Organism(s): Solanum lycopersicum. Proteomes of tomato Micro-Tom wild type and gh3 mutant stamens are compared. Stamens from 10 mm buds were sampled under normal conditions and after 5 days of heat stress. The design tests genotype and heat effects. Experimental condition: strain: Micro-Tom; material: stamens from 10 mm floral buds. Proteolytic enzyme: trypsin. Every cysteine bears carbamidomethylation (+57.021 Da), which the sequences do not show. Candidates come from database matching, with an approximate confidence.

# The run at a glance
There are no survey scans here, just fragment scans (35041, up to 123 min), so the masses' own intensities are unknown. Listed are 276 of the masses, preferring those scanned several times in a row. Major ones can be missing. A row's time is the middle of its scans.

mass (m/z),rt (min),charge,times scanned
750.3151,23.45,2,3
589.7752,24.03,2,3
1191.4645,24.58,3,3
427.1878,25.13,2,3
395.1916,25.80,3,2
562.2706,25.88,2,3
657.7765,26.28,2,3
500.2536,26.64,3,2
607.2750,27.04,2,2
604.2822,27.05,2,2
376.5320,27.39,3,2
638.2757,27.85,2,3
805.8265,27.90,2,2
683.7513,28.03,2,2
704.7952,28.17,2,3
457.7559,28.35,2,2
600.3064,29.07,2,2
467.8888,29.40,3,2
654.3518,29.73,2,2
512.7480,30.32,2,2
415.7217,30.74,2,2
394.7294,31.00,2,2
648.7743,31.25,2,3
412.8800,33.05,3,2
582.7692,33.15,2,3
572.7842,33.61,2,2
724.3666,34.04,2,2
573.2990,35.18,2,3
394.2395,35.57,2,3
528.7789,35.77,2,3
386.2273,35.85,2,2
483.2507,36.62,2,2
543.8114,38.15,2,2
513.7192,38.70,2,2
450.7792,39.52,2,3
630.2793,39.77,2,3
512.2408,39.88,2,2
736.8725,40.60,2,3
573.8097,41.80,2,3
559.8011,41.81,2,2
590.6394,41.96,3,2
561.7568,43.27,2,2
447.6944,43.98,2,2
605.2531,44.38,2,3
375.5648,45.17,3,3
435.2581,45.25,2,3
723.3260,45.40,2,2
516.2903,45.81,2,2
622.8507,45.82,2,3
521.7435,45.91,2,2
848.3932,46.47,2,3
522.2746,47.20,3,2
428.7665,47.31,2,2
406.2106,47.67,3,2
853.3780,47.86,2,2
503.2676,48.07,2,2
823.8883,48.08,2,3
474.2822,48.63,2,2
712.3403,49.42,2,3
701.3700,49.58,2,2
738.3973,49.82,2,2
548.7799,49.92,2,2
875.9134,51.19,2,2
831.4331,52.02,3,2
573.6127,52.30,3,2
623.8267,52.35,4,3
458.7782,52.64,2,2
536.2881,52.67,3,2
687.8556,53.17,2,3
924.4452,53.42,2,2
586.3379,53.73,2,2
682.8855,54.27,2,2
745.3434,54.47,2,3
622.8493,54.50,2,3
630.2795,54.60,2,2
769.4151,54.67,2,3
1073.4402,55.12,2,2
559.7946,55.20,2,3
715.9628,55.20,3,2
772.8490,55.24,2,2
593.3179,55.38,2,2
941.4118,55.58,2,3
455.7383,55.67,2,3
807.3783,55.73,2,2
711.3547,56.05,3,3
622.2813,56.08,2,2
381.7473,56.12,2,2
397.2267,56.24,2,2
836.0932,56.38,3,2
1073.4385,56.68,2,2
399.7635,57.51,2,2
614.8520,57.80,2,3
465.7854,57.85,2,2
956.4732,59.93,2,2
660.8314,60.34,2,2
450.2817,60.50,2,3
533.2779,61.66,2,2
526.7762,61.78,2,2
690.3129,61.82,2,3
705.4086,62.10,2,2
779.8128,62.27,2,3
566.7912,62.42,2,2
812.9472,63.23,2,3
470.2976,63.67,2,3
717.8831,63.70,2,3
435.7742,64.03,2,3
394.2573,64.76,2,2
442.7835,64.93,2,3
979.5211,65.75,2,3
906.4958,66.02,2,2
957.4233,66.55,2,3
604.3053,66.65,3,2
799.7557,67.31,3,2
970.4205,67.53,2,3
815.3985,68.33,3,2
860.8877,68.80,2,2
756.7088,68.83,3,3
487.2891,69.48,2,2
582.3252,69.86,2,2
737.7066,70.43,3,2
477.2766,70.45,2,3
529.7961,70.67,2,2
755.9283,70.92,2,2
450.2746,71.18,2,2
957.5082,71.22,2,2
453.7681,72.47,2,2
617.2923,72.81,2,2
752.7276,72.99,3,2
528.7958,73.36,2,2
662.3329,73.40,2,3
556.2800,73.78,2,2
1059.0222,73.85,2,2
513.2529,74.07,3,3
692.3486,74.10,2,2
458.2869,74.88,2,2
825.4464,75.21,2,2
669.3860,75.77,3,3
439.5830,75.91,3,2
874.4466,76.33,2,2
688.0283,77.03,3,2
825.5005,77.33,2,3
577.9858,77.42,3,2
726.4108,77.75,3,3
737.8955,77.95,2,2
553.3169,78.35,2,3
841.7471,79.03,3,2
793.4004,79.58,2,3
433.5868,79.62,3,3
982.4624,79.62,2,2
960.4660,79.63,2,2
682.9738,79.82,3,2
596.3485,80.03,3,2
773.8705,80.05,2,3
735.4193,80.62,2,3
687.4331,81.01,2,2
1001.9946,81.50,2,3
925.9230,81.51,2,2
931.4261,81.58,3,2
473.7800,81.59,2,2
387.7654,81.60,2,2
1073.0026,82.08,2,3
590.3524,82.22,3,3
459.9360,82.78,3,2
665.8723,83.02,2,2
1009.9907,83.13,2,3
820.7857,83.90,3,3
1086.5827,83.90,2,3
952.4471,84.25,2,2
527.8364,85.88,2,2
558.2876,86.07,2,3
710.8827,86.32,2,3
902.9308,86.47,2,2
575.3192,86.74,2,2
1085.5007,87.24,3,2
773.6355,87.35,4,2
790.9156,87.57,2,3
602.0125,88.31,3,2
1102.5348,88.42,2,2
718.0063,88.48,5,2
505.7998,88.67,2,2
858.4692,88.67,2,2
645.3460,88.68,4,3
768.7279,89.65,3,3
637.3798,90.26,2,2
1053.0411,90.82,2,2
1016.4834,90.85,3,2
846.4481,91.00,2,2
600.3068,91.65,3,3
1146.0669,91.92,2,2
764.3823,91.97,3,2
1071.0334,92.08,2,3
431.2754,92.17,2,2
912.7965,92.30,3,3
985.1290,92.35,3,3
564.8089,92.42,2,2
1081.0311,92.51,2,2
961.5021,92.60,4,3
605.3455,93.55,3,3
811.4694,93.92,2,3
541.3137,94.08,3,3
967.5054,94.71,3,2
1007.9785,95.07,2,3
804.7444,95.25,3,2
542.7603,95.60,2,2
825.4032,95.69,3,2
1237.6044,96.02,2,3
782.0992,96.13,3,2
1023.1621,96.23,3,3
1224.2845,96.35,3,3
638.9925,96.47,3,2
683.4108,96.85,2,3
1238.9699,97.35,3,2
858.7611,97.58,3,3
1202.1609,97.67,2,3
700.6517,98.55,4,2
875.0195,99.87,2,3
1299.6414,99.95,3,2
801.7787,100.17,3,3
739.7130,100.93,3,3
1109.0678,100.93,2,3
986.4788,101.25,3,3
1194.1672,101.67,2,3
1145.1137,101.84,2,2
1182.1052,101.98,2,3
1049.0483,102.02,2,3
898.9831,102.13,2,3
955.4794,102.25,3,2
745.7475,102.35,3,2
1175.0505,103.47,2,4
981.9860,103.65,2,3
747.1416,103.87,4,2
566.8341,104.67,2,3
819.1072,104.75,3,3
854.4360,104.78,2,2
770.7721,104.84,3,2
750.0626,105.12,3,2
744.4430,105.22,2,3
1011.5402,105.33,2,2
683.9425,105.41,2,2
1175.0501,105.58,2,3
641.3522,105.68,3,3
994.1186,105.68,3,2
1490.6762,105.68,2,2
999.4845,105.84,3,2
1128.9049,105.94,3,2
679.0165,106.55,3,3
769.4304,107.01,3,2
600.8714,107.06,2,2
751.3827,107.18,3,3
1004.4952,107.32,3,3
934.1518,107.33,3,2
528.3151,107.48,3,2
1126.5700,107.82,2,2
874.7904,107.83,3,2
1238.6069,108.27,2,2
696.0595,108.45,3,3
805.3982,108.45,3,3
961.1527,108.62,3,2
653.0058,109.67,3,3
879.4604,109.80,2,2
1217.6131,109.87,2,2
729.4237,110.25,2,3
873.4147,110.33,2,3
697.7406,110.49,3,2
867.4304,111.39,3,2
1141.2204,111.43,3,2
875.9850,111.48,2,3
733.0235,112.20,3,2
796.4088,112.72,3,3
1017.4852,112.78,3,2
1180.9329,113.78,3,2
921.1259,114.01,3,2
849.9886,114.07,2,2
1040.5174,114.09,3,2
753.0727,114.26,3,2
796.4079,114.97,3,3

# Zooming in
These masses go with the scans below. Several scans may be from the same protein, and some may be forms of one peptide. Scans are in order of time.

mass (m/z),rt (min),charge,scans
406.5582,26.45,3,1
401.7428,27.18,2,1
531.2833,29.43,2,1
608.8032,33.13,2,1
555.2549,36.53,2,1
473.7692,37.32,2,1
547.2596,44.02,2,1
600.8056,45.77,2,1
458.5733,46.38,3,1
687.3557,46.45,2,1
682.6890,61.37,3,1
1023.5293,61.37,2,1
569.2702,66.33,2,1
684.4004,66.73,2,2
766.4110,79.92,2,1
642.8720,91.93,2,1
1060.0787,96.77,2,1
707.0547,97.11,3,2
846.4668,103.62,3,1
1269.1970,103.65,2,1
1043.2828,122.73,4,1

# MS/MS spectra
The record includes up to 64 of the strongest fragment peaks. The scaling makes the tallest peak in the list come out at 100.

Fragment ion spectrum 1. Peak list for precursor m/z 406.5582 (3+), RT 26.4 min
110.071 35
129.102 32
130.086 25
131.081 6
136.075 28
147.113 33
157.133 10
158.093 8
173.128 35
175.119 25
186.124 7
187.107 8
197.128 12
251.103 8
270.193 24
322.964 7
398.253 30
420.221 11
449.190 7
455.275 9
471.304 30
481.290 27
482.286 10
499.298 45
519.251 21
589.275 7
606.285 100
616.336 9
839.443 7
Fragment matches: 175.12 = y1 +R | 519.25 = y4 +SQE | 606.29 = y5 +S | 270.19 = b2 +RL | 398.25 = b3 +Q | 499.30 = b4 +T | 158.09 = y1-17 | 481.29 = b4-18 | 471.30 = a4
Candidates:
  RLQTLSSQER: 99%
Protein: Delta-1-pyrroline-5-carboxylate synthase (LOC101244293, A0A3Q7GTM3)

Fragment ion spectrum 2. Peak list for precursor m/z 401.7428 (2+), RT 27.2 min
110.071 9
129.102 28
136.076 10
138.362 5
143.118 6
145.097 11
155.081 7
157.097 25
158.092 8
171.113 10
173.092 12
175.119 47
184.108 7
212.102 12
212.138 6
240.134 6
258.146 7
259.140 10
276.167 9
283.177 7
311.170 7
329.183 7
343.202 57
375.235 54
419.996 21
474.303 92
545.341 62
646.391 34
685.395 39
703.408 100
Fragment matches: 175.12 = y1 +R | 276.17 = y2 +T | 375.24 = y3 +V | 474.30 = y4 +V | 545.34 = y5 +A | 646.39 = y6 +T | 703.41 = y7 +G | 157.10 = b2 +VG | 258.15 = b3 +T | 329.18 = b4 +A | 158.09 = y1-17 | 259.14 = y2-17 | 685.40 = y7-18 | 343.20 = y7-18^2+ | 240.13 = b3-18 | 311.17 = b4-18 | 129.10 = a2 | 143.12 = int. AV-28 | 145.10 = int. TA-28 | 155.08 = int. TA-18 | 171.11 = int. AV | 173.09 = int. TA
Candidates:
  VGTAVVTR: 99%
Protein: Delta-1-pyrroline-5-carboxylate synthase (LOC101244293, A0A3Q7GTM3)

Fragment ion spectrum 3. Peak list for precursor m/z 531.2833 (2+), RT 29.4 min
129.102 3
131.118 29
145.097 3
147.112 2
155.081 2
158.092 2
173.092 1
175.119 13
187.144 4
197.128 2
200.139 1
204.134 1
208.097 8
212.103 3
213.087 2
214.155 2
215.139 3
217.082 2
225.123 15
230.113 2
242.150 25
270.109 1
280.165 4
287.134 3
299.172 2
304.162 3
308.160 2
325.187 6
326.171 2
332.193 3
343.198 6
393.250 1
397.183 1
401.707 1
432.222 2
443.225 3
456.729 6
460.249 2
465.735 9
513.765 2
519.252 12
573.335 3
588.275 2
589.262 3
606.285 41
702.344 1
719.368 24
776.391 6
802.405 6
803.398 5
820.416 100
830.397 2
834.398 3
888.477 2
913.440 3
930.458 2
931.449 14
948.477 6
Against scan 1, the neutral mass is about 156.10 Da lighter. The peaks in common include scan 1's y1, y4 and y5. Moved by the same mass: that scan's b3 to 242.15 (b2 here), b4 to 343.20 (b3 here).
Fragment matches: 175.12 = y1 +R | 304.16 = y2 +E | 432.22 = y3 +Q | 519.25 = y4 +S | 606.29 = y5 +S | 719.37 = y6 +L | 820.42 = y7 +T | 948.48 = y8 +Q | 242.15 = b2 +LQ | 343.20 = b3 +T | 158.09 = y1-17 | 287.13 = y2-17 | 588.28 = y5-18 | 589.26 = y5-17 | 702.34 = y6-17 | 802.41 = y7-18 | 401.71 = y7-18^2+ | 930.46 = y8-18 | 931.45 = y8-17 | 465.74 = y8-18^2+ | 225.12 = b2-17 | 325.19 = b3-18 | 326.17 = b3-17 | 214.16 = a2 | 187.14 = int. TL-28 | 197.13 = int. TL-18 | 212.10 = int. QT-18 | 215.14 = int. TL | 230.11 = int. QT
Candidates:
  LQTLSSQER: 99%
Protein: Delta-1-pyrroline-5-carboxylate synthase (LOC101244293, A0A3Q7GTM3)

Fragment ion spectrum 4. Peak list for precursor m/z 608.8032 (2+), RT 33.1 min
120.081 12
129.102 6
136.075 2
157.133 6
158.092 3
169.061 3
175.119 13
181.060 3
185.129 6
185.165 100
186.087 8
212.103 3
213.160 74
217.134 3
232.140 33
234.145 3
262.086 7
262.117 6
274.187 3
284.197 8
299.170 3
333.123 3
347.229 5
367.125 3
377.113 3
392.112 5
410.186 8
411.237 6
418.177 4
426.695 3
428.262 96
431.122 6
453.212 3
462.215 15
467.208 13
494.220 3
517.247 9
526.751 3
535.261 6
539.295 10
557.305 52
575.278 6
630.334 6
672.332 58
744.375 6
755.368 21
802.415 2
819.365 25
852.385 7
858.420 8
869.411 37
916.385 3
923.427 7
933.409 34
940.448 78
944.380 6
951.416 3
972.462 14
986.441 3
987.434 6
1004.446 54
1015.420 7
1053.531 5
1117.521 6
Fragment matches: 175.12 = y1 +R | 232.14 = y2 +G | 428.26 = y4 +PV | 557.31 = y5 +E | 672.33 = y6 +D | 819.37 = y7 +M(+15.99) | 410.19 = y7^2+ | 933.41 = y8 +N | 467.21 = y8^2+ | 1004.45 = y9 +A | 1117.52 = y10 +L | 213.16 = b2 +VL | 284.20 = b3 +A | 158.09 = y1-17 | 411.24 = y4-17 | 539.30 = y5-18 | 755.37 = y7-64 | 869.41 = y8-64 | 916.39 = y8-17 | 940.45 = y9-64 | 986.44 = y9-18 | 1053.53 = y10-64 | 185.17 = a2 | 157.13 = int. LA-28 | 185.13 = int. LA | 186.09 = int. AN | 262.09 = int. NM(+15.99) | 299.17 = int. LAN | 333.12 = int. ANM(+15.99) | 377.11 = int. NM(+15.99)D | 392.11 = int. M(+15.99)DE
Candidates:
  VLANM(+15.99)DEPVGR: 99%
Protein: Delta-1-pyrroline-5-carboxylate synthase (LOC101244293, A0A3Q7GTM3)

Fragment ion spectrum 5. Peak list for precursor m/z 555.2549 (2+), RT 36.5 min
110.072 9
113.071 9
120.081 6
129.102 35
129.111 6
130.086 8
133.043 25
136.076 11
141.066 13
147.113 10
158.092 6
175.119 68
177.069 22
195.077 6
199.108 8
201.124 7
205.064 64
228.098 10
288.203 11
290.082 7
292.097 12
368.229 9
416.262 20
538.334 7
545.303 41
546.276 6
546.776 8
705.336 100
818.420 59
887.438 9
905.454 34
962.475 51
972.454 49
Fragment matches: 175.12 = y1 +R | 288.20 = y2 +I | 416.26 = y3 +Q | 545.30 = y4 +E | 705.34 = y5 +C | 818.42 = y6 +L | 905.45 = y7 +S | 962.48 = y8 +G | 205.06 = b2 +M(+15.99)G | 292.10 = b3 +S | 158.09 = y1-17 | 887.44 = y7-18 | 141.07 = b2-64 | 228.10 = b3-64 | 177.07 = a2 | 201.12 = int. SL | 290.08 = int. CE | 133.04 = imm. C(cam)
Candidates:
  M(+15.99)GSLCEQIR: 99%
Protein: Delta-1-pyrroline-5-carboxylate synthase (LOC101244293, A0A3Q7GTM3)

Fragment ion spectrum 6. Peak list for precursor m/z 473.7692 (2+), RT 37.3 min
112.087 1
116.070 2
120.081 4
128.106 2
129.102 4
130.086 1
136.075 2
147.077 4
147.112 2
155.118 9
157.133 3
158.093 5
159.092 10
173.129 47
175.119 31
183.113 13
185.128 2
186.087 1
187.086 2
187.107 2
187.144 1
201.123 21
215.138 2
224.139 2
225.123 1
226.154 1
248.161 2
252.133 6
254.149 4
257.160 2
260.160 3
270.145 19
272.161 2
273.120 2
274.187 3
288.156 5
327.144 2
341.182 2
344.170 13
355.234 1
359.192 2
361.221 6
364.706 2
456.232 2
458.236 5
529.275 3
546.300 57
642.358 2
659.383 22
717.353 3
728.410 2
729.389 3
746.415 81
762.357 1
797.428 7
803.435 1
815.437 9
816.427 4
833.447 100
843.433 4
Fragment matches: 175.12 = y1 +R | 274.19 = y2 +V | 361.22 = y3 +S | 546.30 = y5 +AN | 659.38 = y6 +L | 746.42 = y7 +S | 833.45 = y8 +S | 201.12 = b2 +IS | 288.16 = b3 +S | 158.09 = y1-17 | 257.16 = y2-17 | 458.24 = y4-17 | 529.28 = y5-17 | 642.36 = y6-17 | 728.41 = y7-18 | 729.39 = y7-17 | 364.71 = y7-18^2+ | 815.44 = y8-18 | 816.43 = y8-17 | 183.11 = b2-18 | 270.15 = b3-18 | 173.13 = a2 | 260.16 = a3 | 157.13 = int. LA-28 | 185.13 = int. LA | 186.09 = int. AN | 187.11 = int. SV | 254.15 = int. SLA-18 | 272.16 = int. SLA | 273.12 = int. ANS | 359.19 = int. SSLA | 112.09 = imm. R-17
Candidates:
  ISSLANSVR: 99%
Protein: Delta-1-pyrroline-5-carboxylate synthase (LOC101244293, A0A3Q7GTM3)

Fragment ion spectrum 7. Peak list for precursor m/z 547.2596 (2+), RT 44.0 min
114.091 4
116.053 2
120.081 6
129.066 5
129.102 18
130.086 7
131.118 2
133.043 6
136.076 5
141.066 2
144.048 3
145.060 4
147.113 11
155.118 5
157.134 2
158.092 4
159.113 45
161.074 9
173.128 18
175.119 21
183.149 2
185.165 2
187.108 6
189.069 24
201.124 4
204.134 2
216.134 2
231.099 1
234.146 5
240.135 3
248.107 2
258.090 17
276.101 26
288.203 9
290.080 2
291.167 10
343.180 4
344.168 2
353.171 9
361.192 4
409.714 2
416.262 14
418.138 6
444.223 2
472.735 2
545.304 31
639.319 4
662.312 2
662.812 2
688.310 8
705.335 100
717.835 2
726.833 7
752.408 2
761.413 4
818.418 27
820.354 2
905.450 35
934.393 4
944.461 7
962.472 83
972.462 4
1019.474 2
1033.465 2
Relative to scan 5, the neutral mass is about 15.99 Da lighter. The peaks in common include scan 5's y1, y2, y3, y4, y5, y6, y7 and y8. Moved by the same mass: that scan's b2 to 189.07, b3 to 276.10.
Fragment matches: 175.12 = y1 +R | 288.20 = y2 +I | 416.26 = y3 +Q | 545.30 = y4 +E | 705.34 = y5 +C | 353.17 = y5^2+ | 818.42 = y6 +L | 409.71 = y6^2+ | 905.45 = y7 +S | 962.47 = y8 +G | 189.07 = b2 +MG | 276.10 = b3 +S | 158.09 = y1-17 | 688.31 = y5-17 | 344.17 = y5-18^2+ | 444.22 = y7-18^2+ | 944.46 = y8-18 | 472.74 = y8-18^2+ | 258.09 = b3-18 | 161.07 = a2 | 248.11 = a3 | 145.06 = int. GS | 173.13 = int. SL-28 | 201.12 = int. SL | 290.08 = int. CE | 418.14 = int. CEQ | 133.04 = imm. C(cam)
Candidates:
  MGSLCEQIR: 99%
Protein: Delta-1-pyrroline-5-carboxylate synthase (LOC101244293, A0A3Q7GTM3)

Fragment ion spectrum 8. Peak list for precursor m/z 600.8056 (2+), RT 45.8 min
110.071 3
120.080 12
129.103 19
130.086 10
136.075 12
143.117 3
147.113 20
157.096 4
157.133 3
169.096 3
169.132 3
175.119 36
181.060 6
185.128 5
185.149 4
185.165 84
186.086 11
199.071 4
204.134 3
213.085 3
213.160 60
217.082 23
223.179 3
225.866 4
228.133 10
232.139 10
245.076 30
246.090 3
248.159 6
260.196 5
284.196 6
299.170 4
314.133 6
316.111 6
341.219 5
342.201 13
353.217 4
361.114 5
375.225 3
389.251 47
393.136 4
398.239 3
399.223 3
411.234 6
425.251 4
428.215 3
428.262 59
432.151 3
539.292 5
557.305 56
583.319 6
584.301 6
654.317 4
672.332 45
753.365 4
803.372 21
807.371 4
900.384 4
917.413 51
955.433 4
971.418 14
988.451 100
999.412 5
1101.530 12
Against scan 4, this peptide measures about 16.00 Da lighter. Shared peaks include scan 4's b2, b3, y1, y2, y4, y5 and y6. Shifted by that mass: that scan's y7 to 803.37, y8 to 917.41, y9 to 988.45, y10 to 1101.53.
Fragment matches: 175.12 = y1 +R | 232.14 = y2 +G | 428.26 = y4 +PV | 557.31 = y5 +E | 672.33 = y6 +D | 803.37 = y7 +M | 917.41 = y8 +N | 988.45 = y9 +A | 1101.53 = y10 +L | 213.16 = b2 +VL | 284.20 = b3 +A | 398.24 = b4 +N | 411.23 = y4-17 | 539.29 = y5-18 | 654.32 = y6-18 | 900.38 = y8-17 | 971.42 = y9-17 | 185.17 = a2 | 129.10 = int. VG-28 | 157.10 = int. VG | 157.13 = int. LA-28 | 185.13 = int. LA | 186.09 = int. AN | 217.08 = int. DE-28 | 245.08 = int. DE | 246.09 = int. NM | 299.17 = int. LAN
Candidates:
  VLANMDEPVGR: 99%
Protein: Delta-1-pyrroline-5-carboxylate synthase (LOC101244293, A0A3Q7GTM3)

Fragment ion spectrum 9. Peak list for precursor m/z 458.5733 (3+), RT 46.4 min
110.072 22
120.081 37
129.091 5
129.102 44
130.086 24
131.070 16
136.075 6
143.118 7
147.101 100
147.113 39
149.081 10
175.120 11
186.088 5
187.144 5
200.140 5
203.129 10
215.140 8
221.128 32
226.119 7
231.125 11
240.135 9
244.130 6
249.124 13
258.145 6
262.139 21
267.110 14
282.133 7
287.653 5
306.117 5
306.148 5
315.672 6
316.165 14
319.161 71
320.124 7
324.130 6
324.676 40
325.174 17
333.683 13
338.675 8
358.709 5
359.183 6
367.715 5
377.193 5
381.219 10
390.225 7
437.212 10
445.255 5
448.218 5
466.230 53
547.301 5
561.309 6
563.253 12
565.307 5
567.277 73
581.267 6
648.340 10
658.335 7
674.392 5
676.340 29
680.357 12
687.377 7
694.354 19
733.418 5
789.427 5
Fragment matches: 147.11 = y1 +K | 262.14 = y2 +D | 319.16 = y3 +G | 466.23 = y4 +F | 567.28 = y5 +T | 680.36 = y6 +I | 258.15 = b2 +EK | 581.27 = b5 +HEG | 694.35 = b6 +L | 129.10 = y1-18 | 130.09 = y1-17 | 244.13 = y2-18 | 448.22 = y4-18 | 240.14 = b2-18 | 377.19 = b3-18 | 563.25 = b5-18 | 282.13 = b5-18^2+ | 676.34 = b6-18 | 338.68 = b6-18^2+ | 789.43 = b7-18 | 187.14 = int. IT-28 | 215.14 = int. IT | 221.13 = int. TF-28 | 249.12 = int. TF | 267.11 = int. HE | 306.12 = int. HEG-18 | 320.12 = int. FGD | 324.13 = int. HEG | 437.21 = int. HEGL | 110.07 = imm. H | 120.08 = imm. F
Candidates:
  EKHEGLITFGDK: 99%
Protein: Delta-1-pyrroline-5-carboxylate synthase (LOC101244293, A0A3Q7GTM3)

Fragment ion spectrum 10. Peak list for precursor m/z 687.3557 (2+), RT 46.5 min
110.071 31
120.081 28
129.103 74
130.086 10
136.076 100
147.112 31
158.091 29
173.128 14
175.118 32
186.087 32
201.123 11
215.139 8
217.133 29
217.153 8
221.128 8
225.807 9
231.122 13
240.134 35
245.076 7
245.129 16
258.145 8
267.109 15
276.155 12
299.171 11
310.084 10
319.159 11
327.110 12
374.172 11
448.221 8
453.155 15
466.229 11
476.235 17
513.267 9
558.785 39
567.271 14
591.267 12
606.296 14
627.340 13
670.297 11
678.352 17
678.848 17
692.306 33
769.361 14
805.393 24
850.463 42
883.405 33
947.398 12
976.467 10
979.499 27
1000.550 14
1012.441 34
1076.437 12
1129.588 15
Same neutral mass as scan 9, at another charge and at about the same time. The peaks in common include scan 9's b2, y1, y3, y4 and y5.
Fragment matches: 147.11 = y1 +K | 319.16 = y3 +GD | 466.23 = y4 +F | 567.27 = y5 +T | 850.46 = y8 +GLI | 979.50 = y9 +E | 558.79 = y10^2+ +H | 258.15 = b2 +EK | 129.10 = y1-18 | 130.09 = y1-17 | 448.22 = y4-18 | 240.13 = b2-18 | 678.35 = prec-18^2+ | 678.85 = prec-17^2+ | 110.07 = imm. H | 120.08 = imm. F
Candidates:
  EKHEGLITFGDK: 99%
Protein: Delta-1-pyrroline-5-carboxylate synthase (LOC101244293, A0A3Q7GTM3)

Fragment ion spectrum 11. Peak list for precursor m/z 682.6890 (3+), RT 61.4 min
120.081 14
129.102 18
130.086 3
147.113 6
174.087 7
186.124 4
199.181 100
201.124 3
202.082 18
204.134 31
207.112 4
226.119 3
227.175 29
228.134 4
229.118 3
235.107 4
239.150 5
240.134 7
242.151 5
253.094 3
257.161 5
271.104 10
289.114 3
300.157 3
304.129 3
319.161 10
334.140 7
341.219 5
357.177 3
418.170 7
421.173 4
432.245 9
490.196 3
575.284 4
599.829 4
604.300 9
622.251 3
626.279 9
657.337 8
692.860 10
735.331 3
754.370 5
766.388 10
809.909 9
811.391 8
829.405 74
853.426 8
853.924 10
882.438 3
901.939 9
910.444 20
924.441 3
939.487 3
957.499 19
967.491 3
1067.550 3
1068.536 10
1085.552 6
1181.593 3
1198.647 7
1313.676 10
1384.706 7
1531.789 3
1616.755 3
Fragment matches: 147.11 = y1 +K | 204.13 = y2 +G | 319.16 = y3 +D | 432.25 = y4 +L | 604.30 = y6 +GD | 829.41 = y8 +PQ | 957.50 = y9 +K | 1085.55 = y10 +Q | 1198.65 = y11 +L | 599.83 = y11^2+ | 1313.68 = y12 +D | 657.34 = y12^2+ | 1384.71 = y13 +A | 692.86 = y13^2+ | 1531.79 = y14 +F | 766.39 = y14^2+ | 809.91 = y15^2+ +S | 853.43 = y16^2+ +S | 910.44 = y17^2+ +N | 227.18 = b2 +LI | 341.22 = b3 +N | 129.10 = y1-18 | 130.09 = y1-17 | 186.12 = y2-18 | 811.39 = y8-18 | 939.49 = y9-18 | 1067.55 = y10-18 | 1068.54 = y10-17 | 901.94 = y17-17^2+ | 199.18 = a2 | 174.09 = int. NS-28 | 201.12 = int. DL-28 | 202.08 = int. NS | 207.11 = int. SF-28 | 226.12 = int. PQ | 228.13 = int. IN | 229.12 = int. DL | 235.11 = int. SF | 242.15 = int. LQ | 257.16 = int. QK | 271.10 = int. NSS-18 | 289.11 = int. NSS | 300.16 = int. ADL | 334.14 = int. FAD | 357.18 = int. DLQ | 421.17 = int. SFAD | 626.28 = int. PQGDLD | 120.08 = imm. F | 853.92 = y16^2+ isotope
Candidates:
  LINSSFADLQKPQGDLDGK: 99%
Protein: Delta-1-pyrroline-5-carboxylate synthase (LOC101244293, A0A3Q7GTM3)

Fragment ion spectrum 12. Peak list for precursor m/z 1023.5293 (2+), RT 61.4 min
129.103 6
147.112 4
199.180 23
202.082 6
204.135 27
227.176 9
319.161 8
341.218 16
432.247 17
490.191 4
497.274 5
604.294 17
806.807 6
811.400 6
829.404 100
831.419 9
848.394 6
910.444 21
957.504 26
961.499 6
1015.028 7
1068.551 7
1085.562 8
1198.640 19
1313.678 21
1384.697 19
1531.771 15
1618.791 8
Same neutral mass as scan 11, in a different charge state and at about the same time. Recurring here: scan 11's y8, y9, y10, y11, y12, y13, y14 and y17^2+.
Fragment matches: 147.11 = y1 +K | 204.14 = y2 +G | 319.16 = y3 +D | 432.25 = y4 +L | 604.29 = y6 +GD | 829.40 = y8 +PQ | 957.50 = y9 +K | 1085.56 = y10 +Q | 1198.64 = y11 +L | 1313.68 = y12 +D | 1384.70 = y13 +A | 1531.77 = y14 +F | 1618.79 = y15 +S | 910.44 = y17^2+ +NS | 227.18 = b2 +LI | 341.22 = b3 +N | 961.50 = b9 | 129.10 = y1-18 | 811.40 = y8-18 | 497.27 = b5-18 | 199.18 = a2 | 1015.03 = prec-17^2+ | 202.08 = int. NS
Candidates:
  LINSSFADLQKPQGDLDGK: 99%
Protein: Delta-1-pyrroline-5-carboxylate synthase (LOC101244293, A0A3Q7GTM3)

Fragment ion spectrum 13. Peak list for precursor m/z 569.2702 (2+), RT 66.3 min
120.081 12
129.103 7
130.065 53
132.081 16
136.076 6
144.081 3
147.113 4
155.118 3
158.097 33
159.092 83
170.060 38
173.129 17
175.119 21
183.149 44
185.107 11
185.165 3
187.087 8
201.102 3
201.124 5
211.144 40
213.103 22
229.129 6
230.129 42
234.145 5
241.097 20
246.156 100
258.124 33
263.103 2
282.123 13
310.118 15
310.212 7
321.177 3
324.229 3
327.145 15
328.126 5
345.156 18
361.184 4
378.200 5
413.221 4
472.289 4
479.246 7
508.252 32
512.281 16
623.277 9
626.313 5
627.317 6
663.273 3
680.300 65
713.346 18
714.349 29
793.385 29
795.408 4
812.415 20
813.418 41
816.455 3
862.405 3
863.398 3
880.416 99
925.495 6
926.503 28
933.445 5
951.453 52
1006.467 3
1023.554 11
Fragment matches: 175.12 = y1 +R | 246.16 = y2 +A | 361.18 = y3 +D | 508.25 = y4 +F | 623.28 = y5 +D | 680.30 = y6 +G | 793.39 = y7 +I | 880.42 = y8 +S | 951.45 = y9 +A | 258.12 = b2 +WA | 345.16 = b3 +S | 229.13 = y2-17 | 663.27 = y6-17 | 862.41 = y8-18 | 933.45 = y9-18 | 327.15 = b3-18 | 230.13 = a2 | 173.13 = int. SI-28 | 201.12 = int. SI | 263.10 = int. DF | 120.08 = imm. F | 159.09 = imm. W
Candidates:
  WASIGDFDAR: 99%
Protein: Delta-1-pyrroline-5-carboxylate synthase (LOC101244293, A0A3Q7GTM3)

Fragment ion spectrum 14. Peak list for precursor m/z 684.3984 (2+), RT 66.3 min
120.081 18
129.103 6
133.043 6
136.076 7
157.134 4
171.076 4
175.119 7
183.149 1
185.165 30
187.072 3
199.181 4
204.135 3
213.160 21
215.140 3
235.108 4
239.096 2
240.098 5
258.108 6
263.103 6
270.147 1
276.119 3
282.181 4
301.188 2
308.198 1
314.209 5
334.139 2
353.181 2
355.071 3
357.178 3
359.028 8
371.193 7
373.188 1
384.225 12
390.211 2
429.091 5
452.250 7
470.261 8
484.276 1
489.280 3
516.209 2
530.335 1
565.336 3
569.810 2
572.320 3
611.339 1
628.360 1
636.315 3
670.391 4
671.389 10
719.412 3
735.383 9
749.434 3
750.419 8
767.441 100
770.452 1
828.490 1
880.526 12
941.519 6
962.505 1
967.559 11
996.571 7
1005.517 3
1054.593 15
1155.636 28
Fragment matches: 175.12 = y1 +R | 670.39 = y6 | 767.44 = y7 +P | 384.23 = y7^2+ | 880.53 = y8 +I | 967.56 = y9 +S | 484.28 = y9^2+ | 1054.59 = y10 +S | 1155.64 = y11 +T | 213.16 = b2 +VI | 314.21 = b3 +T | 749.43 = y7-18 | 750.42 = y7-17 | 569.81 = y11-17^2+ | 470.26 = b5-18 | 185.17 = a2 | 187.07 = int. GE | 215.14 = int. IT | 258.11 = int. TSS-18 | 276.12 = int. TSS | 308.20 = int. IPP
Candidates:
  VITSSIPPIVGER: 99%
Protein: Delta-1-pyrroline-5-carboxylate synthase (LOC101244293, A0A3Q7GTM3)
Likely interfering peptide: FDVGNVVM(+15.99)VTGGR (2+, m/z 683.84): 263.10 = b2 | 390.21 = y4 | 489.28 = y5 | 636.32 = y6 | 735.38 = y7 | 1005.52 = y10

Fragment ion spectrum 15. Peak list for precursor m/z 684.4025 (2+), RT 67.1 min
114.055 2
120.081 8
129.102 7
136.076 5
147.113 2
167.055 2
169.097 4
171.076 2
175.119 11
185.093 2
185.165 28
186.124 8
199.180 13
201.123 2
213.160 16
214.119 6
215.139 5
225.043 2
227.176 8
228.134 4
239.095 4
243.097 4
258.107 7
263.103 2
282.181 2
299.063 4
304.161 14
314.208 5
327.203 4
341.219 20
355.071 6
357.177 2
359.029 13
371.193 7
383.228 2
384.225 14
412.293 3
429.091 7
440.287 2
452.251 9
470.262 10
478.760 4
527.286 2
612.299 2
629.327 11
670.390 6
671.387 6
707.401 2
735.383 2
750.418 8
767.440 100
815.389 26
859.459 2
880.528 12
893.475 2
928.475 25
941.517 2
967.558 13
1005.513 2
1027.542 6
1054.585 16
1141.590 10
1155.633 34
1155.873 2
The same precursor as scan 14. Recurring here: that scan's y1, y6, y7, y7^2+, y8, y9, y10 and y11.
Fragment matches: 175.12 = y1 +R | 304.16 = y2 +E | 670.39 = y6 | 767.44 = y7 +P | 384.23 = y7^2+ | 880.53 = y8 +I | 967.56 = y9 +S | 1054.59 = y10 +S | 1155.63 = y11 +T | 213.16 = b2 +VI | 314.21 = b3 +T | 750.42 = y7-17 | 383.23 = b4-18 | 470.26 = b5-18 | 185.17 = a2 | 201.12 = int. SI | 215.14 = int. IT
Candidates:
  VITSSIPPIVGER: 90%
Protein: Delta-1-pyrroline-5-carboxylate synthase (LOC101244293, A0A3Q7GTM3)

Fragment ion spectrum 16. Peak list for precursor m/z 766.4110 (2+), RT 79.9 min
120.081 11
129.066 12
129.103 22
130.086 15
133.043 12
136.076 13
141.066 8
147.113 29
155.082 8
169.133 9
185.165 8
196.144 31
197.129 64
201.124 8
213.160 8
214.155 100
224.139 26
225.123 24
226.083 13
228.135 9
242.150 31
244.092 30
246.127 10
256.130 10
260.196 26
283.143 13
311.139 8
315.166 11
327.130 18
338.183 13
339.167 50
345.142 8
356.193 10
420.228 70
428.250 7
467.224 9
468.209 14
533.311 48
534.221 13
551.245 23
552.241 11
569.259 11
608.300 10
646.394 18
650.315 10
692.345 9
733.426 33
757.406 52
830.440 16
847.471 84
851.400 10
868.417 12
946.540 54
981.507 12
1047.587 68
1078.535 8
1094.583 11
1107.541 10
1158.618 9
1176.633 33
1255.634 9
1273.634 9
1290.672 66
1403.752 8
Fragment matches: 147.11 = y1 +K | 260.20 = y2 +L | 420.23 = y3 +C | 533.31 = y4 +L | 646.39 = y5 +L | 733.43 = y6 +S | 847.47 = y7 +N | 946.54 = y8 +V | 1047.59 = y9 +T | 1176.63 = y10 +E | 1290.67 = y11 +N | 1403.75 = y12 +L | 242.15 = b2 +QL | 356.19 = b3 +N | 129.10 = y1-18 | 130.09 = y1-17 | 830.44 = y7-17 | 1158.62 = y10-18 | 1273.63 = y11-17 | 224.14 = b2-18 | 225.12 = b2-17 | 338.18 = b3-18 | 339.17 = b3-17 | 467.22 = b4-18 | 468.21 = b4-17 | 569.26 = b5-17 | 868.42 = b8-18 | 981.51 = b9-18 | 1094.58 = b10-18 | 214.16 = a2 | 757.41 = prec-18^2+ | 201.12 = int. TV | 226.08 = int. NE-18 | 228.14 = int. LN | 244.09 = int. NE | 315.17 = int. TVN | 327.13 = int. NET-18 | 345.14 = int. NET | 428.25 = int. NSLL | 133.04 = imm. C(cam)
Candidates:
  QLNETVNSLLCLK: 99%
Protein: Delta-1-pyrroline-5-carboxylate synthase (LOC101244293, A0A3Q7GTM3)

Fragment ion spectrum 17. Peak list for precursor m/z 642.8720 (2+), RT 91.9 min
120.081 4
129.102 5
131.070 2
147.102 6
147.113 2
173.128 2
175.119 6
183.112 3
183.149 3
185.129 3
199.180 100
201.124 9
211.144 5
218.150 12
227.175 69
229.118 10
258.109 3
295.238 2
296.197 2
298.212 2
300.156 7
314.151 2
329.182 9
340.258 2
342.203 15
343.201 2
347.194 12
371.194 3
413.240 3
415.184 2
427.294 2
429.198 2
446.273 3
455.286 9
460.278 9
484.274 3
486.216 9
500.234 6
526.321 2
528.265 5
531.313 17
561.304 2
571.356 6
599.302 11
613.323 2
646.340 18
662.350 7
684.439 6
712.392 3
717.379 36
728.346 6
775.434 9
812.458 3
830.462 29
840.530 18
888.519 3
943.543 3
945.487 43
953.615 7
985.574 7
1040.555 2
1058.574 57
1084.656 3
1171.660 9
Fragment matches: 147.11 = y1 +K | 218.15 = y2 +A | 347.19 = y3 +E | 460.28 = y4 +L | 531.31 = y5 +A | 646.34 = y6 +D | 717.38 = y7 +A | 830.46 = y8 +I | 945.49 = y9 +D | 1058.57 = y10 +L | 1171.66 = y11 +L | 227.18 = b2 +IL | 340.26 = b3 +L | 455.29 = b4 +D | 129.10 = y1-18 | 201.12 = y2-17 | 329.18 = y3-18 | 812.46 = y8-18 | 1040.56 = y10-18 | 199.18 = a2 | 427.29 = a4 | 185.13 = int. IA | 229.12 = int. LD | 258.11 = int. ADA | 300.16 = int. DIA | 342.20 = int. LLD | 371.19 = int. IADA | 413.24 = int. LDIA | 415.18 = int. DIAD | 429.20 = int. DALE
Candidates:
  ILLDIADALEAK: 99%
Protein: Delta-1-pyrroline-5-carboxylate synthase (LOC101244293, A0A3Q7GTM3)
Likely interfering peptide: KGLLTDTTLPLLTDSALR (3+, m/z 643.37): 175.12 = y1 | 446.27 = y4 | 662.35 = y6 | 775.43 = y7 | 888.52 = y8 | 943.54 = b9 | 985.57 = y9

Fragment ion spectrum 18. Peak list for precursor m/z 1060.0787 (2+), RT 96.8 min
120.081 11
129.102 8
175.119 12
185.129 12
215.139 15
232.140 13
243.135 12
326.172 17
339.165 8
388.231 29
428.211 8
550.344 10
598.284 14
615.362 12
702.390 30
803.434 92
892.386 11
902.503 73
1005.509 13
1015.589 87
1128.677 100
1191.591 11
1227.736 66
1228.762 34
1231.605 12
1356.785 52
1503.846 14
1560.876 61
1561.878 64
Fragment matches: 175.12 = y1 +R | 232.14 = y2 +G | 388.23 = y4 +GV | 615.36 = y7 +GAV | 702.39 = y8 +S | 803.43 = y9 +T | 902.50 = y10 +V | 1015.59 = y11 +L | 1128.68 = y12 +I | 1227.74 = y13 +V | 1356.79 = y14 +E | 1503.85 = y15 +F | 1560.88 = y16 +G | 243.14 = b2 +EL | 326.17 = b3-18 | 598.28 = b6-18 | 215.14 = a2 | 120.08 = imm. F | 1561.88 = y16 isotope
Candidates:
  ELTSQGFEVILVTSGAVGVGR: 99%
Protein: Delta-1-pyrroline-5-carboxylate synthase (LOC101244293, A0A3Q7GTM3)

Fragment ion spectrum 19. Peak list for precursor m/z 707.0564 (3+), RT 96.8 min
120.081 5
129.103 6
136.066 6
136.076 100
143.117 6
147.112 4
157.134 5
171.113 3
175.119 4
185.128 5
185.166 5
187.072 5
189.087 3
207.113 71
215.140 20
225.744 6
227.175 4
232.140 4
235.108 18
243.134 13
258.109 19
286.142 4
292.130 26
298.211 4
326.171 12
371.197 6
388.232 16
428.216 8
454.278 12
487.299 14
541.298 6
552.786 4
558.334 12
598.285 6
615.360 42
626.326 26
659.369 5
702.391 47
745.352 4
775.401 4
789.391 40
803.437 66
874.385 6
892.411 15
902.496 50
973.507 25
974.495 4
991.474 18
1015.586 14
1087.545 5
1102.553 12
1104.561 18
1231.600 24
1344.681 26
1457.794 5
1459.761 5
Same neutral mass as scan 18, at another charge and at about the same time. Shared peaks include that scan's y1, y2, y4, y7, y8, y9, y10 and y11.
Fragment matches: 175.12 = y1 +R | 232.14 = y2 +G | 388.23 = y4 +GV | 487.30 = y5 +V | 558.33 = y6 +A | 615.36 = y7 +G | 702.39 = y8 +S | 803.44 = y9 +T | 902.50 = y10 +V | 1015.59 = y11 +L | 243.13 = b2 +EL | 892.41 = b8 | 991.47 = b9 +V | 1104.56 = b10 +I | 326.17 = b3-18 | 598.29 = b6-18 | 745.35 = b7-18 | 874.39 = b8-18 | 1087.55 = b10-17 | 215.14 = a2 | 143.12 = int. AV-28 | 171.11 = int. AV | 189.09 = int. TS | 227.18 = int. IL | 120.08 = imm. F
Candidates:
  ELTSQGFEVILVTSGAVGVGR: 90%
Protein: Delta-1-pyrroline-5-carboxylate synthase (LOC101244293, A0A3Q7GTM3)

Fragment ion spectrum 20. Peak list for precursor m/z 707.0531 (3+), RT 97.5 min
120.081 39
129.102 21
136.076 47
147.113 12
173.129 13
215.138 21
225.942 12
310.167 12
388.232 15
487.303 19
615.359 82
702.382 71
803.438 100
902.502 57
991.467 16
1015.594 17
Same neutral mass as scan 18, in a different charge state. Shared peaks include scan 18's y4, y7, y8, y9, y10 and y11.
Fragment matches: 388.23 = y4 | 487.30 = y5 +V | 615.36 = y7 +GA | 702.38 = y8 +S | 803.44 = y9 +T | 902.50 = y10 +V | 1015.59 = y11 +L | 991.47 = b9 | 215.14 = a2 | 120.08 = imm. F
Candidates:
  ELTSQGFEVILVTSGAVGVGR: 90%
Protein: Delta-1-pyrroline-5-carboxylate synthase (LOC101244293, A0A3Q7GTM3)

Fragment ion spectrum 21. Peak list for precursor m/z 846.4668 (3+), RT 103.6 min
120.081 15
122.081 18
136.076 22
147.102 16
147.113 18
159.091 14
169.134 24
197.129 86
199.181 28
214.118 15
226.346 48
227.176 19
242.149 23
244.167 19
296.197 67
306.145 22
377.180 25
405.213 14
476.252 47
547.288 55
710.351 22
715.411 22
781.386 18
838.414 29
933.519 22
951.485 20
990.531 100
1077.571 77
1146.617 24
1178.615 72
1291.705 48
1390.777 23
Fragment matches: 147.11 = y1 +K | 244.17 = y4^2+ +NII | 715.41 = y6 +NN | 933.52 = y8 +FA | 990.53 = y9 +G | 1077.57 = y10 +S | 1178.62 = y11 +T | 1291.71 = y12 +I | 1390.78 = y13 +V | 242.15 = b3 +AAV | 405.21 = b4 +Y | 476.25 = b5 +A | 547.29 = b6 +A | 710.35 = b7 +Y | 781.39 = b8 +A | 838.41 = b9 +G | 951.49 = b10 +I | 169.13 = int. PV-28 | 197.13 = int. PV | 199.18 = int. II-28 | 227.18 = int. II | 296.20 = int. PVV | 306.15 = int. YAA | 377.18 = int. AAYA | 120.08 = imm. F | 136.08 = imm. Y
Candidates:
  AAVYAAYAGIPVVITSGFANNNIIK: 99%
Protein: Delta-1-pyrroline-5-carboxylate synthase (LOC101244293, A0A3Q7GTM3)

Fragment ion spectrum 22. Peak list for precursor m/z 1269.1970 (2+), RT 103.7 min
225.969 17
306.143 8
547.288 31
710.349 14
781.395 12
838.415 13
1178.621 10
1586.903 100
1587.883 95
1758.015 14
Same neutral mass as scan 21, in a different charge state and at about the same time. Shared peaks include scan 21's b6, b7, b8, b9 and y11.
Fragment matches: 1178.62 = y11 | 1586.90 = y15 | 547.29 = b6 | 710.35 = b7 +Y | 781.40 = b8 +A | 838.42 = b9 +G
Candidates:
  AAVYAAYAGIPVVITSGFANNNIIK: 90%
Protein: Delta-1-pyrroline-5-carboxylate synthase (LOC101244293, A0A3Q7GTM3)

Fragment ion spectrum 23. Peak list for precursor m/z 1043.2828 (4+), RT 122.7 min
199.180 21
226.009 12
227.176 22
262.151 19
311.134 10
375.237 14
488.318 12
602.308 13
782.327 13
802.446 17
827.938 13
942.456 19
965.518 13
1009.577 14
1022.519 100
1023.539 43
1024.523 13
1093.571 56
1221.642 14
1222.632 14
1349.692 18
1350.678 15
Fragment matches: 262.15 = y2 +SR | 375.24 = y3 +I | 488.32 = y4 +L | 802.45 = y7 +ENA | 965.52 = y8 +Y | 1022.52 = y9 +G | 1093.57 = y10 +A | 1221.64 = y11 +Q | 1349.69 = y12 +Q | 227.18 = b2 +IL | 602.31 = y11-18^2+ | 199.18 = a2
Candidates:
  ILLDIADALEAKEEEILAENEADVAAAQQAGYENALISR: 90%
Protein: Delta-1-pyrroline-5-carboxylate synthase (LOC101244293, A0A3Q7GTM3)

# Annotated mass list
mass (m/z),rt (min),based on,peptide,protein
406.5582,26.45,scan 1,RLQTLSSQER,Delta-1-pyrroline-5-carboxylate synthase (A0A3Q7GTM3)
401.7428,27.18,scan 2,VGTAVVTR,Delta-1-pyrroline-5-carboxylate synthase (A0A3Q7GTM3)
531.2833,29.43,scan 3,LQTLSSQER,Delta-1-pyrroline-5-carboxylate synthase (A0A3Q7GTM3)
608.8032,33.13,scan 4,VLANM(+15.99)DEPVGR,Delta-1-pyrroline-5-carboxylate synthase (A0A3Q7GTM3)
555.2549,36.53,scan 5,M(+15.99)GSLCEQIR,Delta-1-pyrroline-5-carboxylate synthase (A0A3Q7GTM3)
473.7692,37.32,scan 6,ISSLANSVR,Delta-1-pyrroline-5-carboxylate synthase (A0A3Q7GTM3)
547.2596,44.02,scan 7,MGSLCEQIR,Delta-1-pyrroline-5-carboxylate synthase (A0A3Q7GTM3)
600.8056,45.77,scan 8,VLANMDEPVGR,Delta-1-pyrroline-5-carboxylate synthase (A0A3Q7GTM3)
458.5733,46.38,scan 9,EKHEGLITFGDK,Delta-1-pyrroline-5-carboxylate synthase (A0A3Q7GTM3)
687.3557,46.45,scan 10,EKHEGLITFGDK,Delta-1-pyrroline-5-carboxylate synthase (A0A3Q7GTM3)
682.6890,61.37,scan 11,LINSSFADLQKPQGDLDGK,Delta-1-pyrroline-5-carboxylate synthase (A0A3Q7GTM3)
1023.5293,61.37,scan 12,LINSSFADLQKPQGDLDGK,Delta-1-pyrroline-5-carboxylate synthase (A0A3Q7GTM3)
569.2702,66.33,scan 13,WASIGDFDAR,Delta-1-pyrroline-5-carboxylate synthase (A0A3Q7GTM3)
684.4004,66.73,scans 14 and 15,VITSSIPPIVGER,Delta-1-pyrroline-5-carboxylate synthase (A0A3Q7GTM3)
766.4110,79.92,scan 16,QLNETVNSLLCLK,Delta-1-pyrroline-5-carboxylate synthase (A0A3Q7GTM3)
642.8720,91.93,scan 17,ILLDIADALEAK,Delta-1-pyrroline-5-carboxylate synthase (A0A3Q7GTM3)
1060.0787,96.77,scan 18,ELTSQGFEVILVTSGAVGVGR,Delta-1-pyrroline-5-carboxylate synthase (A0A3Q7GTM3)
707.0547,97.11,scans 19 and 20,ELTSQGFEVILVTSGAVGVGR,Delta-1-pyrroline-5-carboxylate synthase (A0A3Q7GTM3)
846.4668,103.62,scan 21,AAVYAAYAGIPVVITSGFANNNIIK,Delta-1-pyrroline-5-carboxylate synthase (A0A3Q7GTM3)
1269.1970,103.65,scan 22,AAVYAAYAGIPVVITSGFANNNIIK,Delta-1-pyrroline-5-carboxylate synthase (A0A3Q7GTM3)
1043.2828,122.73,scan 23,ILLDIADALEAKEEEILAENEADVAAAQQAGYENALISR,Delta-1-pyrroline-5-carboxylate synthase (A0A3Q7GTM3)

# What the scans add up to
- Scans 1, 2, 3, 4, 5, 6, 7, 8, 9, 10, 11, 12, 13, 14, 15, 16, 17, 18, 19, 20, 21, 22 and 23: 15 peptides of Delta-1-pyrroline-5-carboxylate synthase (LOC101244293, A0A3Q7GTM3). These scans cover residues 21-28, 38-67, 75-93, 136-148, 220-231, 245-269, 287-296, 308-317, 320-358, 366-385 and 451-463 of its 717 residues.